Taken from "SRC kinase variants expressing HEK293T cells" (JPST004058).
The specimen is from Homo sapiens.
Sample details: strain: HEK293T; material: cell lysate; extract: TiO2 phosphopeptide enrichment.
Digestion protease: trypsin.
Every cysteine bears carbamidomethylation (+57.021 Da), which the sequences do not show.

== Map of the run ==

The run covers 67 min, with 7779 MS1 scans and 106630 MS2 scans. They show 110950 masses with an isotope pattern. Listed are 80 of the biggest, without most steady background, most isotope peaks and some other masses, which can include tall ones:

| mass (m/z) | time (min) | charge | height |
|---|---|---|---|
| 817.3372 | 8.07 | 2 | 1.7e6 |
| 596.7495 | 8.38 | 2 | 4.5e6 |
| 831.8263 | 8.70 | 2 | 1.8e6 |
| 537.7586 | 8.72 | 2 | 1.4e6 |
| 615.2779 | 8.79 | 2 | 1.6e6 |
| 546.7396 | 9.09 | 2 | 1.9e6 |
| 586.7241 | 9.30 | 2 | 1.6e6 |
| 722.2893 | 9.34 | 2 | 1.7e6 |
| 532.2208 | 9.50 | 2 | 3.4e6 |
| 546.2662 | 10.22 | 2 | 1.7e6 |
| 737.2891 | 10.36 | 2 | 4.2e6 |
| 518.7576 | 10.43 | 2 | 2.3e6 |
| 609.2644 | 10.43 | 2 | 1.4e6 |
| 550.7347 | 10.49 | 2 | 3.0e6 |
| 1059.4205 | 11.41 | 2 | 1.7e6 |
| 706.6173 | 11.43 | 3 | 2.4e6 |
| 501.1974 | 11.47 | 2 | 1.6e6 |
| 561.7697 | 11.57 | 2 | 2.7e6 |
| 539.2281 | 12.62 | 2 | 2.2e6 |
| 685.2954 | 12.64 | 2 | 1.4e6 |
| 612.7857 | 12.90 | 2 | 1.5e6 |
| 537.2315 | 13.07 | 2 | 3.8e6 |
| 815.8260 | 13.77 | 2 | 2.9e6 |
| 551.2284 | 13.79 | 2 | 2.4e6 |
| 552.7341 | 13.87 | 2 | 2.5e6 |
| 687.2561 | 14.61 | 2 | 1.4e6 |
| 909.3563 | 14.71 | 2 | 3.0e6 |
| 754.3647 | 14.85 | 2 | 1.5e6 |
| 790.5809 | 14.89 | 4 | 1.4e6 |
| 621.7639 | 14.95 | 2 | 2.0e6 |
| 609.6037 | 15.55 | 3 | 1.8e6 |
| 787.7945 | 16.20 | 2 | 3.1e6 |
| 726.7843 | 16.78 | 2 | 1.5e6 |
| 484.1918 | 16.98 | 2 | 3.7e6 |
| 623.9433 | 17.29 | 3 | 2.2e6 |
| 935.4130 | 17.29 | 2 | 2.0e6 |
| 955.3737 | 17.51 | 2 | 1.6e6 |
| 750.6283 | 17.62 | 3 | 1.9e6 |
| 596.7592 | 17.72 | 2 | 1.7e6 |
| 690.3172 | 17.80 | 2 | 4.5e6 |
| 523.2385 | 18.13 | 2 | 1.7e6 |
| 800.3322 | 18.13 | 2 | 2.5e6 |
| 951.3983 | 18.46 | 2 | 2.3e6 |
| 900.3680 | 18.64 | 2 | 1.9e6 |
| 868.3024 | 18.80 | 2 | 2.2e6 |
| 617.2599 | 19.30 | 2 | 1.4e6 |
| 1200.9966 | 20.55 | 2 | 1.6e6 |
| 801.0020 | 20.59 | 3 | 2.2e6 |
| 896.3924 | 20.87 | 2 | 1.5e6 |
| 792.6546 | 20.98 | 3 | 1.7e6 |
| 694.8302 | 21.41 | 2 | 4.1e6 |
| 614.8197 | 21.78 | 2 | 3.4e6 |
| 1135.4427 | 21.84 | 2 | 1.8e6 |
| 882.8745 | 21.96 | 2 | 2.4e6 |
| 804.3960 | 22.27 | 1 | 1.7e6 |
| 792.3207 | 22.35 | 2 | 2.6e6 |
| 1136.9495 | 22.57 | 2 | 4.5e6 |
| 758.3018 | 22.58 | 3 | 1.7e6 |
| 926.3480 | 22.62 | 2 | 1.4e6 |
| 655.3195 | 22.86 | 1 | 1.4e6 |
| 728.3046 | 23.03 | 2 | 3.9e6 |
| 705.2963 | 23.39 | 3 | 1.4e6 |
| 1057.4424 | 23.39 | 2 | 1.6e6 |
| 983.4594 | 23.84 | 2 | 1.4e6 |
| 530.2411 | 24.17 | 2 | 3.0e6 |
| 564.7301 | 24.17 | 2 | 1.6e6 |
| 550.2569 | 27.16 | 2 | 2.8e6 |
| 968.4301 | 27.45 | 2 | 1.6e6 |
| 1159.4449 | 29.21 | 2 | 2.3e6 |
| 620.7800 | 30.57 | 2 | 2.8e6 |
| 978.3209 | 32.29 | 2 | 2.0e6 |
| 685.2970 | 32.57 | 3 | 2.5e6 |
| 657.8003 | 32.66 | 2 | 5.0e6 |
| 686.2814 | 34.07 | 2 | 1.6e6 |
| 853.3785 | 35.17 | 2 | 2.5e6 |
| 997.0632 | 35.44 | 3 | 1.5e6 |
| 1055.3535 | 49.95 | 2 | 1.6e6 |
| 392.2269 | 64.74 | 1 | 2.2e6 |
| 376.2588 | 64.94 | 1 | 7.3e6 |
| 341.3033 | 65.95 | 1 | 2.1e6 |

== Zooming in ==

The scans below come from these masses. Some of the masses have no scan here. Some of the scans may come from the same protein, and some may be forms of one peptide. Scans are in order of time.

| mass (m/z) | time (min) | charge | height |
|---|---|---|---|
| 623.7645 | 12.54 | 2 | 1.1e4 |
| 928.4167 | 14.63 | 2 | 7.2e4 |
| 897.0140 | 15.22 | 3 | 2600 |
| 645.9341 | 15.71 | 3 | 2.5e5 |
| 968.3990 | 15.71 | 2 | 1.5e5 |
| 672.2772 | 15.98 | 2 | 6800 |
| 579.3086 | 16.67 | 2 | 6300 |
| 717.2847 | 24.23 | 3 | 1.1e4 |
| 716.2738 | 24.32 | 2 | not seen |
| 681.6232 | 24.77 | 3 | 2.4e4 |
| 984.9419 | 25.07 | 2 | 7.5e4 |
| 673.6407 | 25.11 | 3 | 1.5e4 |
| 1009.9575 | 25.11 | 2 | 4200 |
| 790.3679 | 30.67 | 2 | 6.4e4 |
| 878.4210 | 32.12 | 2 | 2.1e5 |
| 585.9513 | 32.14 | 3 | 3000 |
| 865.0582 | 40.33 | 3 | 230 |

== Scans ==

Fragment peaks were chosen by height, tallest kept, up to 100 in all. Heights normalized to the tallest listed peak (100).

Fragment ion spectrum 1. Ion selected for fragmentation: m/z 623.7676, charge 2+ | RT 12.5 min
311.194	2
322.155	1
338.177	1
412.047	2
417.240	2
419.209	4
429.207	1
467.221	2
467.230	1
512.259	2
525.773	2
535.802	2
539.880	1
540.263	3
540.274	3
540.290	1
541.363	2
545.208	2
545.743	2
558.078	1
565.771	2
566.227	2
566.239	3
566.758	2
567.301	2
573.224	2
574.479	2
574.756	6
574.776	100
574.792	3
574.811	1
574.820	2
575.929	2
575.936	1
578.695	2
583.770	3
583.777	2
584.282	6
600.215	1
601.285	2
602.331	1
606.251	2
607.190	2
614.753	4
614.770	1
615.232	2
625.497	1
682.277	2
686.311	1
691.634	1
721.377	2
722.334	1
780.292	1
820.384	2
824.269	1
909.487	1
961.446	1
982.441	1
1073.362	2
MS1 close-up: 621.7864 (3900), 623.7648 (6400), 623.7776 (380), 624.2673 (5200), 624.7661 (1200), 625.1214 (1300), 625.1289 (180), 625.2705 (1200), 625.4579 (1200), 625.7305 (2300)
Assignments: 338.177 = y2 | 467.221 = y3 | 419.209 = y6++ | 540.263 = y9++ | 780.292 = b7 | 820.384 = y6-NH3 | 567.301 = b6-H3PO4 | 574.776 = prec-H3PO4++ | 614.753 = prec-H2O++ | 615.232 = prec-NH3++
Best match: S(ph)GGQVRDEYR (prob. 98%)
Source protein: Nuclear cap-binding protein subunit 2 (NCBP2, P52298)

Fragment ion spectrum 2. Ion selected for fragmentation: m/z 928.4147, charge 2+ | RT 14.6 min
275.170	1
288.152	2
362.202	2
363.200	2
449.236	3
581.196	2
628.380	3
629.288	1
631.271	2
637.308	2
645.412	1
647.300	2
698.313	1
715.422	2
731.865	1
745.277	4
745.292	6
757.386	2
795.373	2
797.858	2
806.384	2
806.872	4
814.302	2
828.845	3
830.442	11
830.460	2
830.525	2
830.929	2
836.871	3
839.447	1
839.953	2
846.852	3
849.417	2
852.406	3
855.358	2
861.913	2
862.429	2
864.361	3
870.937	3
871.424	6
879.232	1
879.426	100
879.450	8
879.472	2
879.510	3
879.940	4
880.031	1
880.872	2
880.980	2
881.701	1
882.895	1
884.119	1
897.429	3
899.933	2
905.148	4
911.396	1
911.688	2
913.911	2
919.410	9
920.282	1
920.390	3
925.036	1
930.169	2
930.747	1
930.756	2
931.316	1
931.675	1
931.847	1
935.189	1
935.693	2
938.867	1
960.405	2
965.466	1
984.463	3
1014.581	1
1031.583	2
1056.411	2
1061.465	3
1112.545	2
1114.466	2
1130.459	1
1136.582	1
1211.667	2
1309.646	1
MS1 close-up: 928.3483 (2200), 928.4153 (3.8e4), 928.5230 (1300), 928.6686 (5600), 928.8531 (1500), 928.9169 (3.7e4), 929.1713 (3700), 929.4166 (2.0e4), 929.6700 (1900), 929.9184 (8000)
Assignments: 275.170 = y2 | 362.202 = y3 | 449.236 = y4 | 745.277 = y6 | 960.405 = y8 | 1061.465 = y9 | 288.152 = b3 | 628.380 = b6 | 795.373 = b7 | 855.358 = b15++ | 647.300 = y6-H3PO4 | 862.429 = y8-H3PO4 | 1130.459 = y10-H3PO4 | 631.271 = b11-NH3++ | 806.384 = b15-H3PO4++ | 846.852 = b15-NH3++ | 879.426 = prec-H3PO4++ | 919.410 = prec-H2O++
Best match: LSSLRAS(ph)TSKS(ph)ESSQK (prob. 30%); alternatively LS(ph)SLRASTSKS(ph)ESSQK (prob. 25%); alternatively LSS(ph)LRASTSKS(ph)ESSQK (prob. 20%); alternatively LSSLRAS(ph)TSKSES(ph)SQK (prob. 5%)
The peaks do not settle the modification site.
Source protein: Small ribosomal subunit protein eS6 (RPS6, P62753)

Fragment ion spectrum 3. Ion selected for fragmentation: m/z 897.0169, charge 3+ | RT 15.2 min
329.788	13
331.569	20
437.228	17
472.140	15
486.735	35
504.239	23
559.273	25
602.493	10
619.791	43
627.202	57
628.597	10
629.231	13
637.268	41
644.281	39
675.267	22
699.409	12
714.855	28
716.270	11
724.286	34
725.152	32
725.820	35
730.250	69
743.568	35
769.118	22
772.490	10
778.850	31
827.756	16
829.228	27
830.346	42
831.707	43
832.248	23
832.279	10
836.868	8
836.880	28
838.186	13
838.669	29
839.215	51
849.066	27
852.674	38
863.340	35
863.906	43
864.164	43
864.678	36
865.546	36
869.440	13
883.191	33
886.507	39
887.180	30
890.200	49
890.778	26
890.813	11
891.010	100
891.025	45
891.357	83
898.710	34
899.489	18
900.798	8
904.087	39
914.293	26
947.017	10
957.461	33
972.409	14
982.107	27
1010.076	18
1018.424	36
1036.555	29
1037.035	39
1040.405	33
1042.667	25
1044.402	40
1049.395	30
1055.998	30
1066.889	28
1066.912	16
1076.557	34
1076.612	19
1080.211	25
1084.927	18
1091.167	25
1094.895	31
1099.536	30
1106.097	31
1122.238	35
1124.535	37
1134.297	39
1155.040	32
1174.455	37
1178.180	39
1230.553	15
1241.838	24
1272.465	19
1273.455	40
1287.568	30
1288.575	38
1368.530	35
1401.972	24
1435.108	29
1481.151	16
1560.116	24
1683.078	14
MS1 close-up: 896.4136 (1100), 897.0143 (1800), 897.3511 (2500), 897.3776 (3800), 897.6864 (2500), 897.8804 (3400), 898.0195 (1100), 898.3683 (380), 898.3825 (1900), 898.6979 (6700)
Assignments: 559.273 = y5 | 1230.553 = y12 | 1287.568 = y13 | 644.281 = y13++ | 778.850 = y16++ | 730.250 = b13++ | 1018.424 = y20-H2O++ | 891.010 = prec-H2O+++ | 1288.575 = y13 iso1
Best match: ES(ph)DHSRSSS(ph)PTAGPSTEGAEGPEEK (prob. 10%); alternatively ESDHSRSS(ph)S(ph)PTAGPSTEGAEGPEEK (prob. 10%); alternatively ESDHS(ph)RSSS(ph)PTAGPSTEGAEGPEEK (prob. 10%); alternatively ESDHSRS(ph)SS(ph)PTAGPSTEGAEGPEEK (prob. 5%)
The peaks do not settle the modification site.
Source protein: Lysine-specific demethylase 2B (KDM2B, Q8NHM5), if the peptide is right

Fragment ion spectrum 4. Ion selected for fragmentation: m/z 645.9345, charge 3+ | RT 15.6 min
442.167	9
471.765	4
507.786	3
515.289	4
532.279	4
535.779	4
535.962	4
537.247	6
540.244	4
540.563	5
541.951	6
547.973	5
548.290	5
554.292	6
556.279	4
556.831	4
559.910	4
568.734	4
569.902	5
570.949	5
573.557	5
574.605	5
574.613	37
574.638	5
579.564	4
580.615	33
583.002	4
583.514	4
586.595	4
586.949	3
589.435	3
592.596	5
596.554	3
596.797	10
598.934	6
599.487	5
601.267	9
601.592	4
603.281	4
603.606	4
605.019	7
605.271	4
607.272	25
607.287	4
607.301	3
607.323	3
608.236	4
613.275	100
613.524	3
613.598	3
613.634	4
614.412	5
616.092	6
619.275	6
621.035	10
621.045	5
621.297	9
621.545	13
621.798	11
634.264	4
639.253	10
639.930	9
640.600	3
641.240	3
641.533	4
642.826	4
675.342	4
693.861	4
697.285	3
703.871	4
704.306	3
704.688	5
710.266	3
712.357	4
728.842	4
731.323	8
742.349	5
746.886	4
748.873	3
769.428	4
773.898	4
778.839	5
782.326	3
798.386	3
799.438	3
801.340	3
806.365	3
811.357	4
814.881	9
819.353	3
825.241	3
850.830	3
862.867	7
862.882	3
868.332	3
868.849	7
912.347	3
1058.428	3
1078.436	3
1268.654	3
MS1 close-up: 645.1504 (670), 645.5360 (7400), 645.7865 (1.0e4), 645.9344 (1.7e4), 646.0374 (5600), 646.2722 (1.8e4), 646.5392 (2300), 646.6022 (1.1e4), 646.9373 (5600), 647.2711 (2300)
Assignments: 442.167 = y3 | 825.241 = y6 | 868.332 = y14++ | 608.236 = y15+++ | 556.279 = b10++ | 704.306 = b12++ | 641.240 = y11-H3PO4++ | 819.353 = y14-H3PO4++ | 862.867 = y15-H3PO4++ | 799.438 = b8-NH3 | 782.326 = b14-H3PO4++ | 613.275 = prec-H3PO4+++ | 639.930 = prec-H2O+++
Best match: LSSLRASTS(ph)KS(ph)ESS(ph)QK (prob. 10%); alternatively LSSLRAS(ph)TSKS(ph)ESS(ph)QK (prob. 10%); alternatively LSSLRASTS(ph)KSES(ph)S(ph)QK (prob. 5%); alternatively LSSLRAS(ph)TSKSES(ph)S(ph)QK (prob. 5%)
The peaks do not settle the modification site.
Source protein: Small ribosomal subunit protein eS6 (RPS6, P62753), if the peptide is right

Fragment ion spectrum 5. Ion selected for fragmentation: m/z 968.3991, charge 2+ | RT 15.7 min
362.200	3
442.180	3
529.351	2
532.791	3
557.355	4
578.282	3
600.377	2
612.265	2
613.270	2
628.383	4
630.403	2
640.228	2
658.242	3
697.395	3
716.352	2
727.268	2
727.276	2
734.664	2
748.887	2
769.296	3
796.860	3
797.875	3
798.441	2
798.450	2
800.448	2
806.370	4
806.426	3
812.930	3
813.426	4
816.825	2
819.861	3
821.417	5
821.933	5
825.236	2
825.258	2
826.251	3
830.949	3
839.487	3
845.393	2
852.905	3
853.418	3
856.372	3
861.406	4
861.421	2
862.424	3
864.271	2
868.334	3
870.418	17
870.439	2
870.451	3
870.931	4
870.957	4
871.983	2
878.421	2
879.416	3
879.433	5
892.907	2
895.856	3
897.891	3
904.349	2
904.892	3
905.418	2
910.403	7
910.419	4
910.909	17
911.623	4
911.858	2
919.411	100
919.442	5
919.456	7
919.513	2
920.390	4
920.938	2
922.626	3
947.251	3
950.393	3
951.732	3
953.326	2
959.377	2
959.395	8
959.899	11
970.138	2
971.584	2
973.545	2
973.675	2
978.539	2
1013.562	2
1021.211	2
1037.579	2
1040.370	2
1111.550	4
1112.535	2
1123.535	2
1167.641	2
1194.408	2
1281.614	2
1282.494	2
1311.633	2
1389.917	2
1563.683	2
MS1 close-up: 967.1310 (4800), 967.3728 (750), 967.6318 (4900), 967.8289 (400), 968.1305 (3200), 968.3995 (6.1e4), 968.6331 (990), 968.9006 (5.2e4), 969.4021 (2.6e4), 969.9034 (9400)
Assignments: 362.200 = y3 | 658.242 = y5 | 825.236 = y6 | 953.326 = y7 | 1040.370 = y8 | 868.334 = y14++ | 911.858 = y15++ | 628.383 = b6 | 1111.550 = b10 | 640.228 = y5-H2O | 727.268 = y6-H3PO4 | 697.395 = b7-H3PO4 | 798.450 = b8-H3PO4 | 878.421 = b8-H2O | 1013.562 = b10-H3PO4 | 600.377 = a6 | 919.411 = prec-H3PO4++ | 959.395 = prec-H2O++ | 959.899 = prec-NH3++
Best match: LSSLRAS(ph)TSKS(ph)ES(ph)SQK (prob. 30%); alternatively LSSLRAST(ph)SKS(ph)ES(ph)SQK (prob. 15%); alternatively LSSLRAS(ph)TSKS(ph)ESS(ph)QK (prob. 15%); alternatively LSSLRAS(ph)TSKSES(ph)S(ph)QK (prob. 10%)
The peaks do not settle the modification site.
Source protein: Small ribosomal subunit protein eS6 (RPS6, P62753), if the peptide is right

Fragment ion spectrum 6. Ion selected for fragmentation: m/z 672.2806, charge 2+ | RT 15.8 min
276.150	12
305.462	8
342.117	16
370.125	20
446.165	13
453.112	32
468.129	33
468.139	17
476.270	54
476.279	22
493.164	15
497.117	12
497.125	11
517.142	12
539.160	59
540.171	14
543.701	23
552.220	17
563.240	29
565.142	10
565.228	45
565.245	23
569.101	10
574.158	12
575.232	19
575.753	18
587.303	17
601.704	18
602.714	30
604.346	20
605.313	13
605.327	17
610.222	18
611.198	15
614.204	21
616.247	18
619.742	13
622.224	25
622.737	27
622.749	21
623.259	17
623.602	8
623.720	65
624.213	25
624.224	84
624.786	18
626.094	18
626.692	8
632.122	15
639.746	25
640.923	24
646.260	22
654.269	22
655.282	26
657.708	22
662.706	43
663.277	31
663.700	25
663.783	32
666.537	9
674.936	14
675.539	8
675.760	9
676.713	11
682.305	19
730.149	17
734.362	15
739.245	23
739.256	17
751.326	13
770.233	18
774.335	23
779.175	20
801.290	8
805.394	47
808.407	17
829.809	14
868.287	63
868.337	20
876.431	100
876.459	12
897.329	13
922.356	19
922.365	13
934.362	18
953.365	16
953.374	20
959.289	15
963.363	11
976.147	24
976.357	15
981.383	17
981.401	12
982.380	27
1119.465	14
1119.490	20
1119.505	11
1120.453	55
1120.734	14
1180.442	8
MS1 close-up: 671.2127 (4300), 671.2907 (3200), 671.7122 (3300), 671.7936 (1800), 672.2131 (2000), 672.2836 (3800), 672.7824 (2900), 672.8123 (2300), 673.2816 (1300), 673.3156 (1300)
Assignments: 476.270 = y4 | 605.313 = y5 | 734.362 = y6 | 805.394 = y7 | 876.431 = y8 | 1119.465 = y9 | 468.129 = b3 | 539.160 = b4 | 739.245 = b6 | 370.125 = b6++ | 868.287 = b7 | 981.383 = b8 | 587.303 = y5-H2O | 963.363 = b8-H2O | 953.374 = a8 | 663.277 = prec-H2O++ | 663.783 = prec-H2O++ iso1
Best match: SHY(ph)AAEEISEK (prob. 99%)
Source protein: Spectrin beta chain, non-erythrocytic 2 (SPTBN2, O15020)

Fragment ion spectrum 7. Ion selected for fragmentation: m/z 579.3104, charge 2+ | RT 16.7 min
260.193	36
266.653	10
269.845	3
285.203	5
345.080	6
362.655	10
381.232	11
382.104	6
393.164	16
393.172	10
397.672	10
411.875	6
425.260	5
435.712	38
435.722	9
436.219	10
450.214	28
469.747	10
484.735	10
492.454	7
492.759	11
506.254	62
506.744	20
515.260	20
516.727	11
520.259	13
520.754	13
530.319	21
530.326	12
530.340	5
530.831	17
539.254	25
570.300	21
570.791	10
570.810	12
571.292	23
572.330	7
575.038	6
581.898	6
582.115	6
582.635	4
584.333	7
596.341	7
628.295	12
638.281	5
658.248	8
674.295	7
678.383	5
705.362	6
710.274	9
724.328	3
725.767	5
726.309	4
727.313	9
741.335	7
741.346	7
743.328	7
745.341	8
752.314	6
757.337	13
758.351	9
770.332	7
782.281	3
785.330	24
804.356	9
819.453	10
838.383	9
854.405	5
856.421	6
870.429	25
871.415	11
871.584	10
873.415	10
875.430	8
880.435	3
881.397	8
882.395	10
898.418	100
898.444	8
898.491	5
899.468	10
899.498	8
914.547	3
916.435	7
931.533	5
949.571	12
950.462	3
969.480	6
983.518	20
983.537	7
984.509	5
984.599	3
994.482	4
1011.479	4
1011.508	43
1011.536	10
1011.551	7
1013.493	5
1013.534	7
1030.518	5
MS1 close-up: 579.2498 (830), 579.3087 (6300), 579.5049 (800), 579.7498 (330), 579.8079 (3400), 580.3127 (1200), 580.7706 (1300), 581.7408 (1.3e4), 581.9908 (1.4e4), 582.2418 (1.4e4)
Assignments: 260.193 = y2 | 745.341 = y5 | 873.415 = y6 | 515.260 = y7++ | 285.203 = b2 | 785.330 = b5 | 393.172 = b5++ | 898.418 = b6 | 1011.508 = b7 | 506.254 = b7++ | 506.744 = y7-NH3++ | 638.281 = b4-H2O | 881.397 = b6-NH3 | 994.482 = b7-NH3 | 757.337 = a5 | 530.319 = prec-H3PO4++ | 570.300 = prec-H2O++ | 570.791 = prec-NH3++
Best match: KRQY(ph)ELLK (prob. 60%)
Source protein: Chromosome-associated kinesin KIF4A (KIF4A, O95239) (or a close relative), if the peptide is right

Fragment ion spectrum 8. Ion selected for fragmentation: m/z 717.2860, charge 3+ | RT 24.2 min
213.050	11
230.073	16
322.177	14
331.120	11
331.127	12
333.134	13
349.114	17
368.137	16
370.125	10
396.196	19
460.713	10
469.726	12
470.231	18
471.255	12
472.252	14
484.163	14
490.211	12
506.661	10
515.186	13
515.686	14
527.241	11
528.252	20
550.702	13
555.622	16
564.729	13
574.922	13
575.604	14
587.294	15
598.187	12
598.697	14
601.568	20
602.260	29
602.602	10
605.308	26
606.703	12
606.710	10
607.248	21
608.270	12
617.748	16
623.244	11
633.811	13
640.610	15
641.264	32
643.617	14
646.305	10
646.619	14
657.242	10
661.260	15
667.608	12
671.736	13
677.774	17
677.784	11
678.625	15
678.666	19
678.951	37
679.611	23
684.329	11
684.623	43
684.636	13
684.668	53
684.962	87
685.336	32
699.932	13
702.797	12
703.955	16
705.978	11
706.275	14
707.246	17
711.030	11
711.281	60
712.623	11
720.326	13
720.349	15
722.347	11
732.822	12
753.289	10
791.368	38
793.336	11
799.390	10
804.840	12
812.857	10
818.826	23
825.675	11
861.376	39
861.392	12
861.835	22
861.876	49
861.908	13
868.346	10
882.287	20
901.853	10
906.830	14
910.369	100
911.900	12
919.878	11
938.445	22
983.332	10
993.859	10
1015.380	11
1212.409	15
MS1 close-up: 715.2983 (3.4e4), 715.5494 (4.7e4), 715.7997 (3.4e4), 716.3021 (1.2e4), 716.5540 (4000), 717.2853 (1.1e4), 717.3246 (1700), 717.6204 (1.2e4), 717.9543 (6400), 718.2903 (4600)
Assignments: 605.308 = y5 | 720.326 = y6 | 791.368 = y7 | 396.196 = y7++ | 938.445 = y8 | 469.726 = y8++ | 527.241 = y9++ | 861.835 = y15++ | 910.369 = y16++ | 607.248 = y16+++ | 230.073 = b2 | 331.127 = b3 | 1212.409 = b11 | 606.703 = b11++ | 587.294 = y5-H2O | 460.713 = y8-H2O++ | 812.857 = y15-H3PO4++ | 861.376 = y16-H3PO4++ | 901.853 = y16-NH3++ | 911.900 = y17-H3PO4++ | 213.050 = b2-NH3 | 598.187 = b11-NH3++ | 671.736 = b12-NH3++ | 707.246 = b13-NH3++ | 906.830 = b16-NH3++ | 993.859 = b18-NH3++ | 684.623 = prec-H3PO4+++ | 711.281 = prec-H2O+++ | 684.962 = prec-H3PO4+++ iso1 | 861.876 = y16-H3PO4++ iso1
Best match: DNTPSGKS(ph)DDDFADFHSSK (prob. 65%); alternatively DNTPS(ph)GKSDDDFADFHSSK (prob. 25%)
The peaks do not settle the modification site.
Source protein: Synergin gamma (SYNRG, Q9UMZ2)

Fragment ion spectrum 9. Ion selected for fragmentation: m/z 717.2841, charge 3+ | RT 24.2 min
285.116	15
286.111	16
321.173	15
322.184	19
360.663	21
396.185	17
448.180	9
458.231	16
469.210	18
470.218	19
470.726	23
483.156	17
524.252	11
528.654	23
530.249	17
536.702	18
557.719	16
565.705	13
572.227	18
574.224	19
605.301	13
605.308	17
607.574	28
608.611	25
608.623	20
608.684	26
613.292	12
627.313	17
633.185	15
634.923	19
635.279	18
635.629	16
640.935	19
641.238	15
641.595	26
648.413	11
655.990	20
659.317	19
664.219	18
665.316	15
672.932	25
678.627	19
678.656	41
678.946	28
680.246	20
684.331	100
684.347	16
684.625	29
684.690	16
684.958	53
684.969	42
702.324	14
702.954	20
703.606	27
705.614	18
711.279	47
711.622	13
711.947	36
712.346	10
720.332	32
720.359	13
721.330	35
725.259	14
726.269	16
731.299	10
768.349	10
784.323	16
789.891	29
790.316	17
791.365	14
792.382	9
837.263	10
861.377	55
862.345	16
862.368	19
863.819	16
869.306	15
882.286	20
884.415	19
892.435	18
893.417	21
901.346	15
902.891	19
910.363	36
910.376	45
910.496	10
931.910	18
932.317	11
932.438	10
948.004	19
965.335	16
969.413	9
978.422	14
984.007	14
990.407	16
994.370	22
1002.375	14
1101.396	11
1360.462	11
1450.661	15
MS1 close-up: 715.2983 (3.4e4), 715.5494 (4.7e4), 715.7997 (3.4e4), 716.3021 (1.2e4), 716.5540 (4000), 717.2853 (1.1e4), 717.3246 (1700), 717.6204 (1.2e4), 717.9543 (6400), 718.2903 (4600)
Assignments: 321.173 = y3 | 458.231 = y4 | 605.301 = y5 | 720.332 = y6 | 360.663 = y6++ | 791.365 = y7 | 396.185 = y7++ | 910.363 = y16++ | 572.227 = b6 | 680.246 = b12++ | 1002.375 = b18++ | 702.324 = y6-H2O | 861.377 = y16-H3PO4++ | 901.346 = y16-H2O++ | 965.335 = b9-NH3 | 483.156 = b9-NH3++ | 557.719 = b11-H3PO4++ | 684.625 = prec-H3PO4+++ | 711.279 = prec-H2O+++ | 684.958 = prec-H3PO4+++ iso1
Best match: DNTPSGKS(ph)DDDFADFHSSK (prob. 80%); alternatively DNTPS(ph)GKSDDDFADFHSSK (prob. 15%)
The peaks do not settle the modification site.
Source protein: Synergin gamma (SYNRG, Q9UMZ2)

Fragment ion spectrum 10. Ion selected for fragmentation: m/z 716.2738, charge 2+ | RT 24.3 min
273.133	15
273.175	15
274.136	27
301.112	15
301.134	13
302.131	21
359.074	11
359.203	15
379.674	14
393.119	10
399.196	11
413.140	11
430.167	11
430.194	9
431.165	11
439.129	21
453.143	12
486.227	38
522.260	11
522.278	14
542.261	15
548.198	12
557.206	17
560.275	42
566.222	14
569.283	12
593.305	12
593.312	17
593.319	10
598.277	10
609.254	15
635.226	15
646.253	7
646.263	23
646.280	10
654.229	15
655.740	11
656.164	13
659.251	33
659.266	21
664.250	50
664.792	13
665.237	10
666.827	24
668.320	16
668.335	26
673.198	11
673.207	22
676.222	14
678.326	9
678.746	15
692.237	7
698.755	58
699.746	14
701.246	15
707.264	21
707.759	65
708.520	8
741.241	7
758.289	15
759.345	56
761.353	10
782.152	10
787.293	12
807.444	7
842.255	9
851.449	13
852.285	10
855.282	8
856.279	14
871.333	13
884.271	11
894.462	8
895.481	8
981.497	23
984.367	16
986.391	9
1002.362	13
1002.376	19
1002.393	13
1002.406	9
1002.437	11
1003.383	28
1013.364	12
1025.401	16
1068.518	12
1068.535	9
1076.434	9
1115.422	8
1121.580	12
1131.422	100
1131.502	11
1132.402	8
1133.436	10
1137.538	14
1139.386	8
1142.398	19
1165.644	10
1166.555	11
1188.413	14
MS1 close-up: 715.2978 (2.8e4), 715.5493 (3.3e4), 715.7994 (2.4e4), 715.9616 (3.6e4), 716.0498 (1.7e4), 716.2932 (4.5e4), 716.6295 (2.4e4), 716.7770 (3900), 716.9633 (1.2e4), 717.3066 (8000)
Assignments: 399.196 = y3 | 486.227 = y4 | 646.263 = y5 | 759.345 = y6 | 1002.376 = y7 | 1131.422 = y8 | 566.222 = y8++ | 659.251 = y9++ | 301.134 = b2 | 430.167 = b3 | 673.198 = b4 | 984.367 = y7-H2O | 557.206 = y8-H2O++ | 413.140 = b3-NH3 | 656.164 = b4-NH3 | 273.133 = a2 | 707.264 = prec-H2O++ | 707.759 = prec-NH3++
Best match: NWEY(ph)ICSHDK (prob. 99%)
Source protein: Protein angel homolog 2 (ANGEL2, Q5VTE6)

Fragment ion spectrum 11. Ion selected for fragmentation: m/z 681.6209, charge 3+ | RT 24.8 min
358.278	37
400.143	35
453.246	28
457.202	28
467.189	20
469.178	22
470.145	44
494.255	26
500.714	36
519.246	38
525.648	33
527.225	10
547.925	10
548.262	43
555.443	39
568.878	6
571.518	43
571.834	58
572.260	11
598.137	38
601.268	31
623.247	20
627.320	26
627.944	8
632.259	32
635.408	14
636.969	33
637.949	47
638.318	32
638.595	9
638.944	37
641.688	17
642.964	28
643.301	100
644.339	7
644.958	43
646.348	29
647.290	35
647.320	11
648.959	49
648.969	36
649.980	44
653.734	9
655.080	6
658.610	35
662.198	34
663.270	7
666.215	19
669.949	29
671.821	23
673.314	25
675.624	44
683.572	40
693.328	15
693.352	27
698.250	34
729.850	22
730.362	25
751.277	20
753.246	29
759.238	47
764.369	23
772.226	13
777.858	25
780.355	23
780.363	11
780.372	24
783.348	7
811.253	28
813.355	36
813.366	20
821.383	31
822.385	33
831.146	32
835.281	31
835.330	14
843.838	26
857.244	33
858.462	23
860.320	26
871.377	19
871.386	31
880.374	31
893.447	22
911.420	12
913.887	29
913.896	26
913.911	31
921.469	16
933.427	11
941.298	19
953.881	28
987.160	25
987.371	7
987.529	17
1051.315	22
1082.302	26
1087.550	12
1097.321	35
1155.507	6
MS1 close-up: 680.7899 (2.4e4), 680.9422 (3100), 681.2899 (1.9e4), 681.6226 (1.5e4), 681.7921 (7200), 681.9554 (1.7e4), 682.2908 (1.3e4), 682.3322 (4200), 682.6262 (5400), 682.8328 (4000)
Assignments: 693.328 = y6 | 780.363 = y7 | 893.447 = y8 | 729.850 = y13++ | 813.355 = y14++ | 913.896 = y16++ | 632.259 = b11++ | 835.330 = b15++ | 764.369 = y14-H3PO4++ | 821.383 = y15-H3PO4++ | 400.143 = b4-H2O | 666.215 = b6-H2O | 753.246 = b7-H2O | 623.247 = b11-H2O++ | 648.969 = prec-H3PO4+++ | 675.624 = prec-H2O+++
Best match: ESSNS(ph)VSNHQLSGFDQAR (prob. 75%); alternatively ESSNSVS(ph)NHQLSGFDQAR (prob. 10%)
The peaks do not settle the modification site.
Source protein: HBS1-like protein (HBS1L, Q9Y450)

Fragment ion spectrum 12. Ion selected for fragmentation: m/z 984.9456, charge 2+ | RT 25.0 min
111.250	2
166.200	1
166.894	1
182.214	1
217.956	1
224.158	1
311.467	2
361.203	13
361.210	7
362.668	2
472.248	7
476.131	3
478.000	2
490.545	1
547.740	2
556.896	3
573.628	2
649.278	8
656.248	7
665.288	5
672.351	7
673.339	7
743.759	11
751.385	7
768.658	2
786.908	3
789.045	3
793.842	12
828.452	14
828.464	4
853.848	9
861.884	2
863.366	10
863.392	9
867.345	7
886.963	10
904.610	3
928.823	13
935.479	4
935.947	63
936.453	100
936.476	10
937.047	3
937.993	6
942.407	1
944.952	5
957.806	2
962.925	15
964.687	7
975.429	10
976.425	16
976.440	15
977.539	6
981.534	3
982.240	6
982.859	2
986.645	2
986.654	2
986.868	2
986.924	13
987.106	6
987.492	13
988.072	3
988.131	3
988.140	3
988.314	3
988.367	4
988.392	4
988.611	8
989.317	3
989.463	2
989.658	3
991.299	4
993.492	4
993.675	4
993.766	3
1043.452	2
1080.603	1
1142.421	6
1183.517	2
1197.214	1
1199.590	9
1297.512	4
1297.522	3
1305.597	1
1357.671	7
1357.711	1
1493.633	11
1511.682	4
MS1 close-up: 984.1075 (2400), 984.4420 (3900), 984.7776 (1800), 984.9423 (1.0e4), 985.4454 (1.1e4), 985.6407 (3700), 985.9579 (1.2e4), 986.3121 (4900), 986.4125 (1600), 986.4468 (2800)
Assignments: 361.210 = y3 | 672.351 = y6 | 828.452 = y7 | 472.248 = y8++ | 1297.522 = b11 | 649.278 = b11++ | 1493.633 = b13 | 1043.452 = b10-H3PO4 | 853.848 = b15-NH3++ | 935.947 = prec-H3PO4++ | 976.425 = prec-NH3++ | 936.453 = prec-H3PO4++ iso1
Best match: VGMVETNS(ph)QDRPVDDVK (prob. 60%); alternatively VGMVET(ph)NSQDRPVDDVK (prob. 25%)
The peaks do not settle the modification site.
Source protein: Peptidyl-prolyl cis-trans isomerase-like 1 (PPIL1, Q9Y3C6)

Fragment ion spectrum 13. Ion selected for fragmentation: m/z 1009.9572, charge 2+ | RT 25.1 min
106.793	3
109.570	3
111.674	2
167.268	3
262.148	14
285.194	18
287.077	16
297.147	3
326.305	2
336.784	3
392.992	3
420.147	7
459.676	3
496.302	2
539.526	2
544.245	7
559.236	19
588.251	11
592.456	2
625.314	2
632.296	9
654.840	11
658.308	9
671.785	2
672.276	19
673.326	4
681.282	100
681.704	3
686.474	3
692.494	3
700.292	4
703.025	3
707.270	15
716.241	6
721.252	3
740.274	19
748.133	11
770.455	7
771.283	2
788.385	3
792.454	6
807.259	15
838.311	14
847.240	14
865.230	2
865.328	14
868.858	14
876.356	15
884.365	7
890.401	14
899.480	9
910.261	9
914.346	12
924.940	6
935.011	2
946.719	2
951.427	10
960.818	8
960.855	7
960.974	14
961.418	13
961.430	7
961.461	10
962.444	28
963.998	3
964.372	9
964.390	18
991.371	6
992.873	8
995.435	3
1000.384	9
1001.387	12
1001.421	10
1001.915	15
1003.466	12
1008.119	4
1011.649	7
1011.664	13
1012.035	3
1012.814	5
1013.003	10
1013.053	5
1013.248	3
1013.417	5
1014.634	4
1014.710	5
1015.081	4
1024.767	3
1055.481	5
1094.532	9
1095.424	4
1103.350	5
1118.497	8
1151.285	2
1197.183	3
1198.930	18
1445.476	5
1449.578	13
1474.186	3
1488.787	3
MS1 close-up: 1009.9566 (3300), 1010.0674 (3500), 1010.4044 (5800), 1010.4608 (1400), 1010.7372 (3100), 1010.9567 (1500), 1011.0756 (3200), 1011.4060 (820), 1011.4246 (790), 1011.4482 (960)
Assignments: 876.356 = y6 | 991.371 = y7 | 770.455 = b7 | 899.480 = b8 | 960.974 = prec-H3PO4++
Best match: LQGTTIREEDEY(ph)SELR (prob. 85%); alternatively LQGTTIREEDEYS(ph)ELR (prob. 5%)
The peaks do not settle the modification site.
Source protein: Isoform 2 of Colorectal mutant cancer protein (MCC, P23508-2) (or a close relative)

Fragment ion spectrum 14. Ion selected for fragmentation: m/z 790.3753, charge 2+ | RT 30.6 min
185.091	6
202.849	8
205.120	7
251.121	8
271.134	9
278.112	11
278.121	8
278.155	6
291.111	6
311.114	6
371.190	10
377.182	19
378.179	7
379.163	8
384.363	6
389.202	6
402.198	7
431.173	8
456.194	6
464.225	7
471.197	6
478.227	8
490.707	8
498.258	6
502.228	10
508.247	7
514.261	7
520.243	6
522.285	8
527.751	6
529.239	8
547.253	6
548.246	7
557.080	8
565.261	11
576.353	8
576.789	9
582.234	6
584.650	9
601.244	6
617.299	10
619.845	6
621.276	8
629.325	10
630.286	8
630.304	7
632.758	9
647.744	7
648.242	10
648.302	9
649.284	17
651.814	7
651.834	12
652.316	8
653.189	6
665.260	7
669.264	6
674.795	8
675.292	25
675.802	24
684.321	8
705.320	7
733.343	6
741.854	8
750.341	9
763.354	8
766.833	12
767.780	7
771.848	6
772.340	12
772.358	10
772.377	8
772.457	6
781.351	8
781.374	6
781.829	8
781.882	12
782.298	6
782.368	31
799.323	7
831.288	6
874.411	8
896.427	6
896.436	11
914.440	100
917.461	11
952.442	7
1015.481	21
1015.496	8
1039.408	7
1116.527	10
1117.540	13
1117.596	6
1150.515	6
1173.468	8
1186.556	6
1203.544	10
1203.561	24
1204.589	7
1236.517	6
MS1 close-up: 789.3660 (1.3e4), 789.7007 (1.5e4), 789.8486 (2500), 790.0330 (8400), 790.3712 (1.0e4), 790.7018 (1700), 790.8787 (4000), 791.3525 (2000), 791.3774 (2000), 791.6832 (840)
Assignments: 914.440 = y7 | 1015.481 = y8 | 508.247 = y8++ | 1116.527 = y9 | 1203.561 = y10 | 651.814 = y11++ | 278.112 = b2 | 377.182 = b3 | 565.261 = b5 | 763.354 = b7 | 896.427 = y7-H2O | 1186.556 = y10-NH3 | 547.253 = b5-H2O | 648.302 = b6-H2O | 649.284 = b6-NH3 | 781.374 = prec-H2O++ | 389.202 = internal VSTT | 402.198 = internal NVST | 582.234 = internal PY(ph)LQ | 669.264 = internal PY(ph)LQS | 652.316 = y11++ iso1 | 781.882 = prec-H2O++ iso1 | 1117.540 = y9 iso1
Best match: YNVSTTPY(ph)LQSVK (prob. 99%)
Source protein: Cytoskeleton-associated protein 2 (CKAP2, Q8WWK9)

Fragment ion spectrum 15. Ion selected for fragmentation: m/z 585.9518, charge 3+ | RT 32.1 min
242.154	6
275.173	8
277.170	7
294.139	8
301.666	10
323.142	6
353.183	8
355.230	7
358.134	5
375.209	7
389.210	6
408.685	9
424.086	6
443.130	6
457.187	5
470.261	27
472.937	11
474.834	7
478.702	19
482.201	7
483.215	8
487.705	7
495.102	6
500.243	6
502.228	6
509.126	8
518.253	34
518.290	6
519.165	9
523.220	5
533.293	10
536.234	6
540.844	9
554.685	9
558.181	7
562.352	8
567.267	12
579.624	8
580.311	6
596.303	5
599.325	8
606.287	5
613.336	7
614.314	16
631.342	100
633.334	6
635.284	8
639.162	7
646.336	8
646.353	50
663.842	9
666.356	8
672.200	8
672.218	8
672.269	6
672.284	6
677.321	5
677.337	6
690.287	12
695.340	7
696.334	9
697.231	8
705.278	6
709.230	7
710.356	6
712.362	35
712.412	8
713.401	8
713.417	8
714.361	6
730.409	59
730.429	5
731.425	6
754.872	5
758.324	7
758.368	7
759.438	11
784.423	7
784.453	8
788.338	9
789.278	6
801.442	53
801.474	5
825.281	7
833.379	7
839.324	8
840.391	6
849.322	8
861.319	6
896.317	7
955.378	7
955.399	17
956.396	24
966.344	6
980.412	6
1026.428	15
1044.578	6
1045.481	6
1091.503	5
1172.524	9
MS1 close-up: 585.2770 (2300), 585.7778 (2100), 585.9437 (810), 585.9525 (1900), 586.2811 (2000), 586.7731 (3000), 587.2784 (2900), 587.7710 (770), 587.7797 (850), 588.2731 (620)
Assignments: 275.173 = y2 | 389.210 = y3 | 518.253 = y4 | 631.342 = y5 | 730.409 = y6 | 801.442 = y7 | 1172.524 = y9 | 242.154 = b2 | 355.230 = b3 | 470.261 = b4 | 712.362 = b6 | 955.399 = b7 | 1026.428 = b8 | 500.243 = y4-H2O | 613.336 = y5-H2O | 614.314 = y5-NH3 | 712.412 = y6-H2O | 784.423 = y7-NH3 | 635.284 = y10-NH3++ | 567.267 = b5-NH3 | 695.340 = b6-NH3 | 358.134 = internal DNQ | 443.130 = internal QY(ph)A
Best match: LQLDNQY(ph)AVLENQK (prob. 99%)
Source protein: Protein CDV3 homolog (CDV3, Q9UKY7)

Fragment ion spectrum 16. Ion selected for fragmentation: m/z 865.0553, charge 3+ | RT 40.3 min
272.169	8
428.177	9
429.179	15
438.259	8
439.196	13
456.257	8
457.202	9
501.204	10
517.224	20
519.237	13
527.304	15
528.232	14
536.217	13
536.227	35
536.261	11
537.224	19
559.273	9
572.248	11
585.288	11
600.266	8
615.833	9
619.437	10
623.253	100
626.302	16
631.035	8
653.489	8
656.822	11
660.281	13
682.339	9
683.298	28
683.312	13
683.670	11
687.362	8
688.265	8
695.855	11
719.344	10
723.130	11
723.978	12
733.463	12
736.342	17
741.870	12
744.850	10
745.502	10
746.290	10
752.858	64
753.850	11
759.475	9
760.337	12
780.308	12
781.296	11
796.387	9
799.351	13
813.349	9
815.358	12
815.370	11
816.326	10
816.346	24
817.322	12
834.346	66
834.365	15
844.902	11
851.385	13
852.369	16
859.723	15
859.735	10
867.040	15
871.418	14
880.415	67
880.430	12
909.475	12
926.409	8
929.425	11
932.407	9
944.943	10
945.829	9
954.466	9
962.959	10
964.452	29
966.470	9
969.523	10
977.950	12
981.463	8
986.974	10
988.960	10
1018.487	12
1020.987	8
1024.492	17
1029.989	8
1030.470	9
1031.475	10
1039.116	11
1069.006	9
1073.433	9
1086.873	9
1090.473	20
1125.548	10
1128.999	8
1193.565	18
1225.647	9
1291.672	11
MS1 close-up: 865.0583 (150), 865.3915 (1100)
Assignments: 272.169 = y2 | 536.227 = y4 | 623.253 = y5 | 736.342 = y6 | 964.452 = y8 | 752.858 = y13++ | 880.415 = y16++ | 944.943 = y17++ | 517.224 = b5 | 834.346 = b8 | 871.418 = y16-H2O++ | 1029.989 = y19-H2O++ | 1030.470 = y19-NH3++ | 600.266 = b6-H2O | 688.265 = b7-NH3 | 816.346 = b8-H2O | 817.322 = b8-NH3 | 428.177 = internal PSQD
Best match: EATNTTSEPSAPSQDLLDLSPS(ph)PR (prob. 65%); alternatively EATNTTSEPSAPSQDLLDLS(ph)PSPR (prob. 25%)
The peaks do not settle the modification site.
Source protein: TOM1-like protein 1 (TOM1L1, O75674)

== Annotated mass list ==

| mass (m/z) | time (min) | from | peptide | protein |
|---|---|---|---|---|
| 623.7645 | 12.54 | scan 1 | S(ph)GGQVRDEYR | NCBP2 |
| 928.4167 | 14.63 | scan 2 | LSSLRAS(ph)TSKS(ph)ESSQK (site uncertain) | RPS6 |
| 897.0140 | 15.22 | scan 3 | ES(ph)DHSRSSS(ph)PTAGPSTEGAEGPEEK (only a guess) | KDM2B, if the peptide is right |
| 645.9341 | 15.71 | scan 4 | LSSLRASTS(ph)KS(ph)ESS(ph)QK (only a guess) | RPS6, if the peptide is right |
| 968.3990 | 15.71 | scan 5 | LSSLRAS(ph)TSKS(ph)ES(ph)SQK (only a guess) | RPS6, if the peptide is right |
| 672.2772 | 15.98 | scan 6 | SHY(ph)AAEEISEK | SPTBN2 |
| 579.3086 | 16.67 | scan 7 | KRQY(ph)ELLK (uncertain) | KIF4A (or a close relative), if the peptide is right |
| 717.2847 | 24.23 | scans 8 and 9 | DNTPSGKS(ph)DDDFADFHSSK (site uncertain) | SYNRG |
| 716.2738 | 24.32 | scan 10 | NWEY(ph)ICSHDK | ANGEL2 |
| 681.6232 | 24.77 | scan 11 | ESSNS(ph)VSNHQLSGFDQAR (site uncertain) | HBS1L |
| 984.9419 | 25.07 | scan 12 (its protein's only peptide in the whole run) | VGMVETNS(ph)QDRPVDDVK (site uncertain) | PPIL1 (rests on one peptide) |
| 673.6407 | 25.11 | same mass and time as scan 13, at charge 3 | LQGTTIREEDEY(ph)SELR (site uncertain) | MCC (or a close relative) |
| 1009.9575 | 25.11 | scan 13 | LQGTTIREEDEY(ph)SELR (site uncertain) | MCC (or a close relative) |
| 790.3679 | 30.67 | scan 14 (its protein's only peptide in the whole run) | YNVSTTPY(ph)LQSVK | CKAP2 (rests on one peptide) |
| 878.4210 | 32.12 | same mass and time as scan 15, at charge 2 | LQLDNQY(ph)AVLENQK | CDV3 |
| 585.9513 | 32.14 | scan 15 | LQLDNQY(ph)AVLENQK | CDV3 |
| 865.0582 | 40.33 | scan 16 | EATNTTSEPSAPSQDLLDLSPS(ph)PR (site uncertain) | TOM1L1 |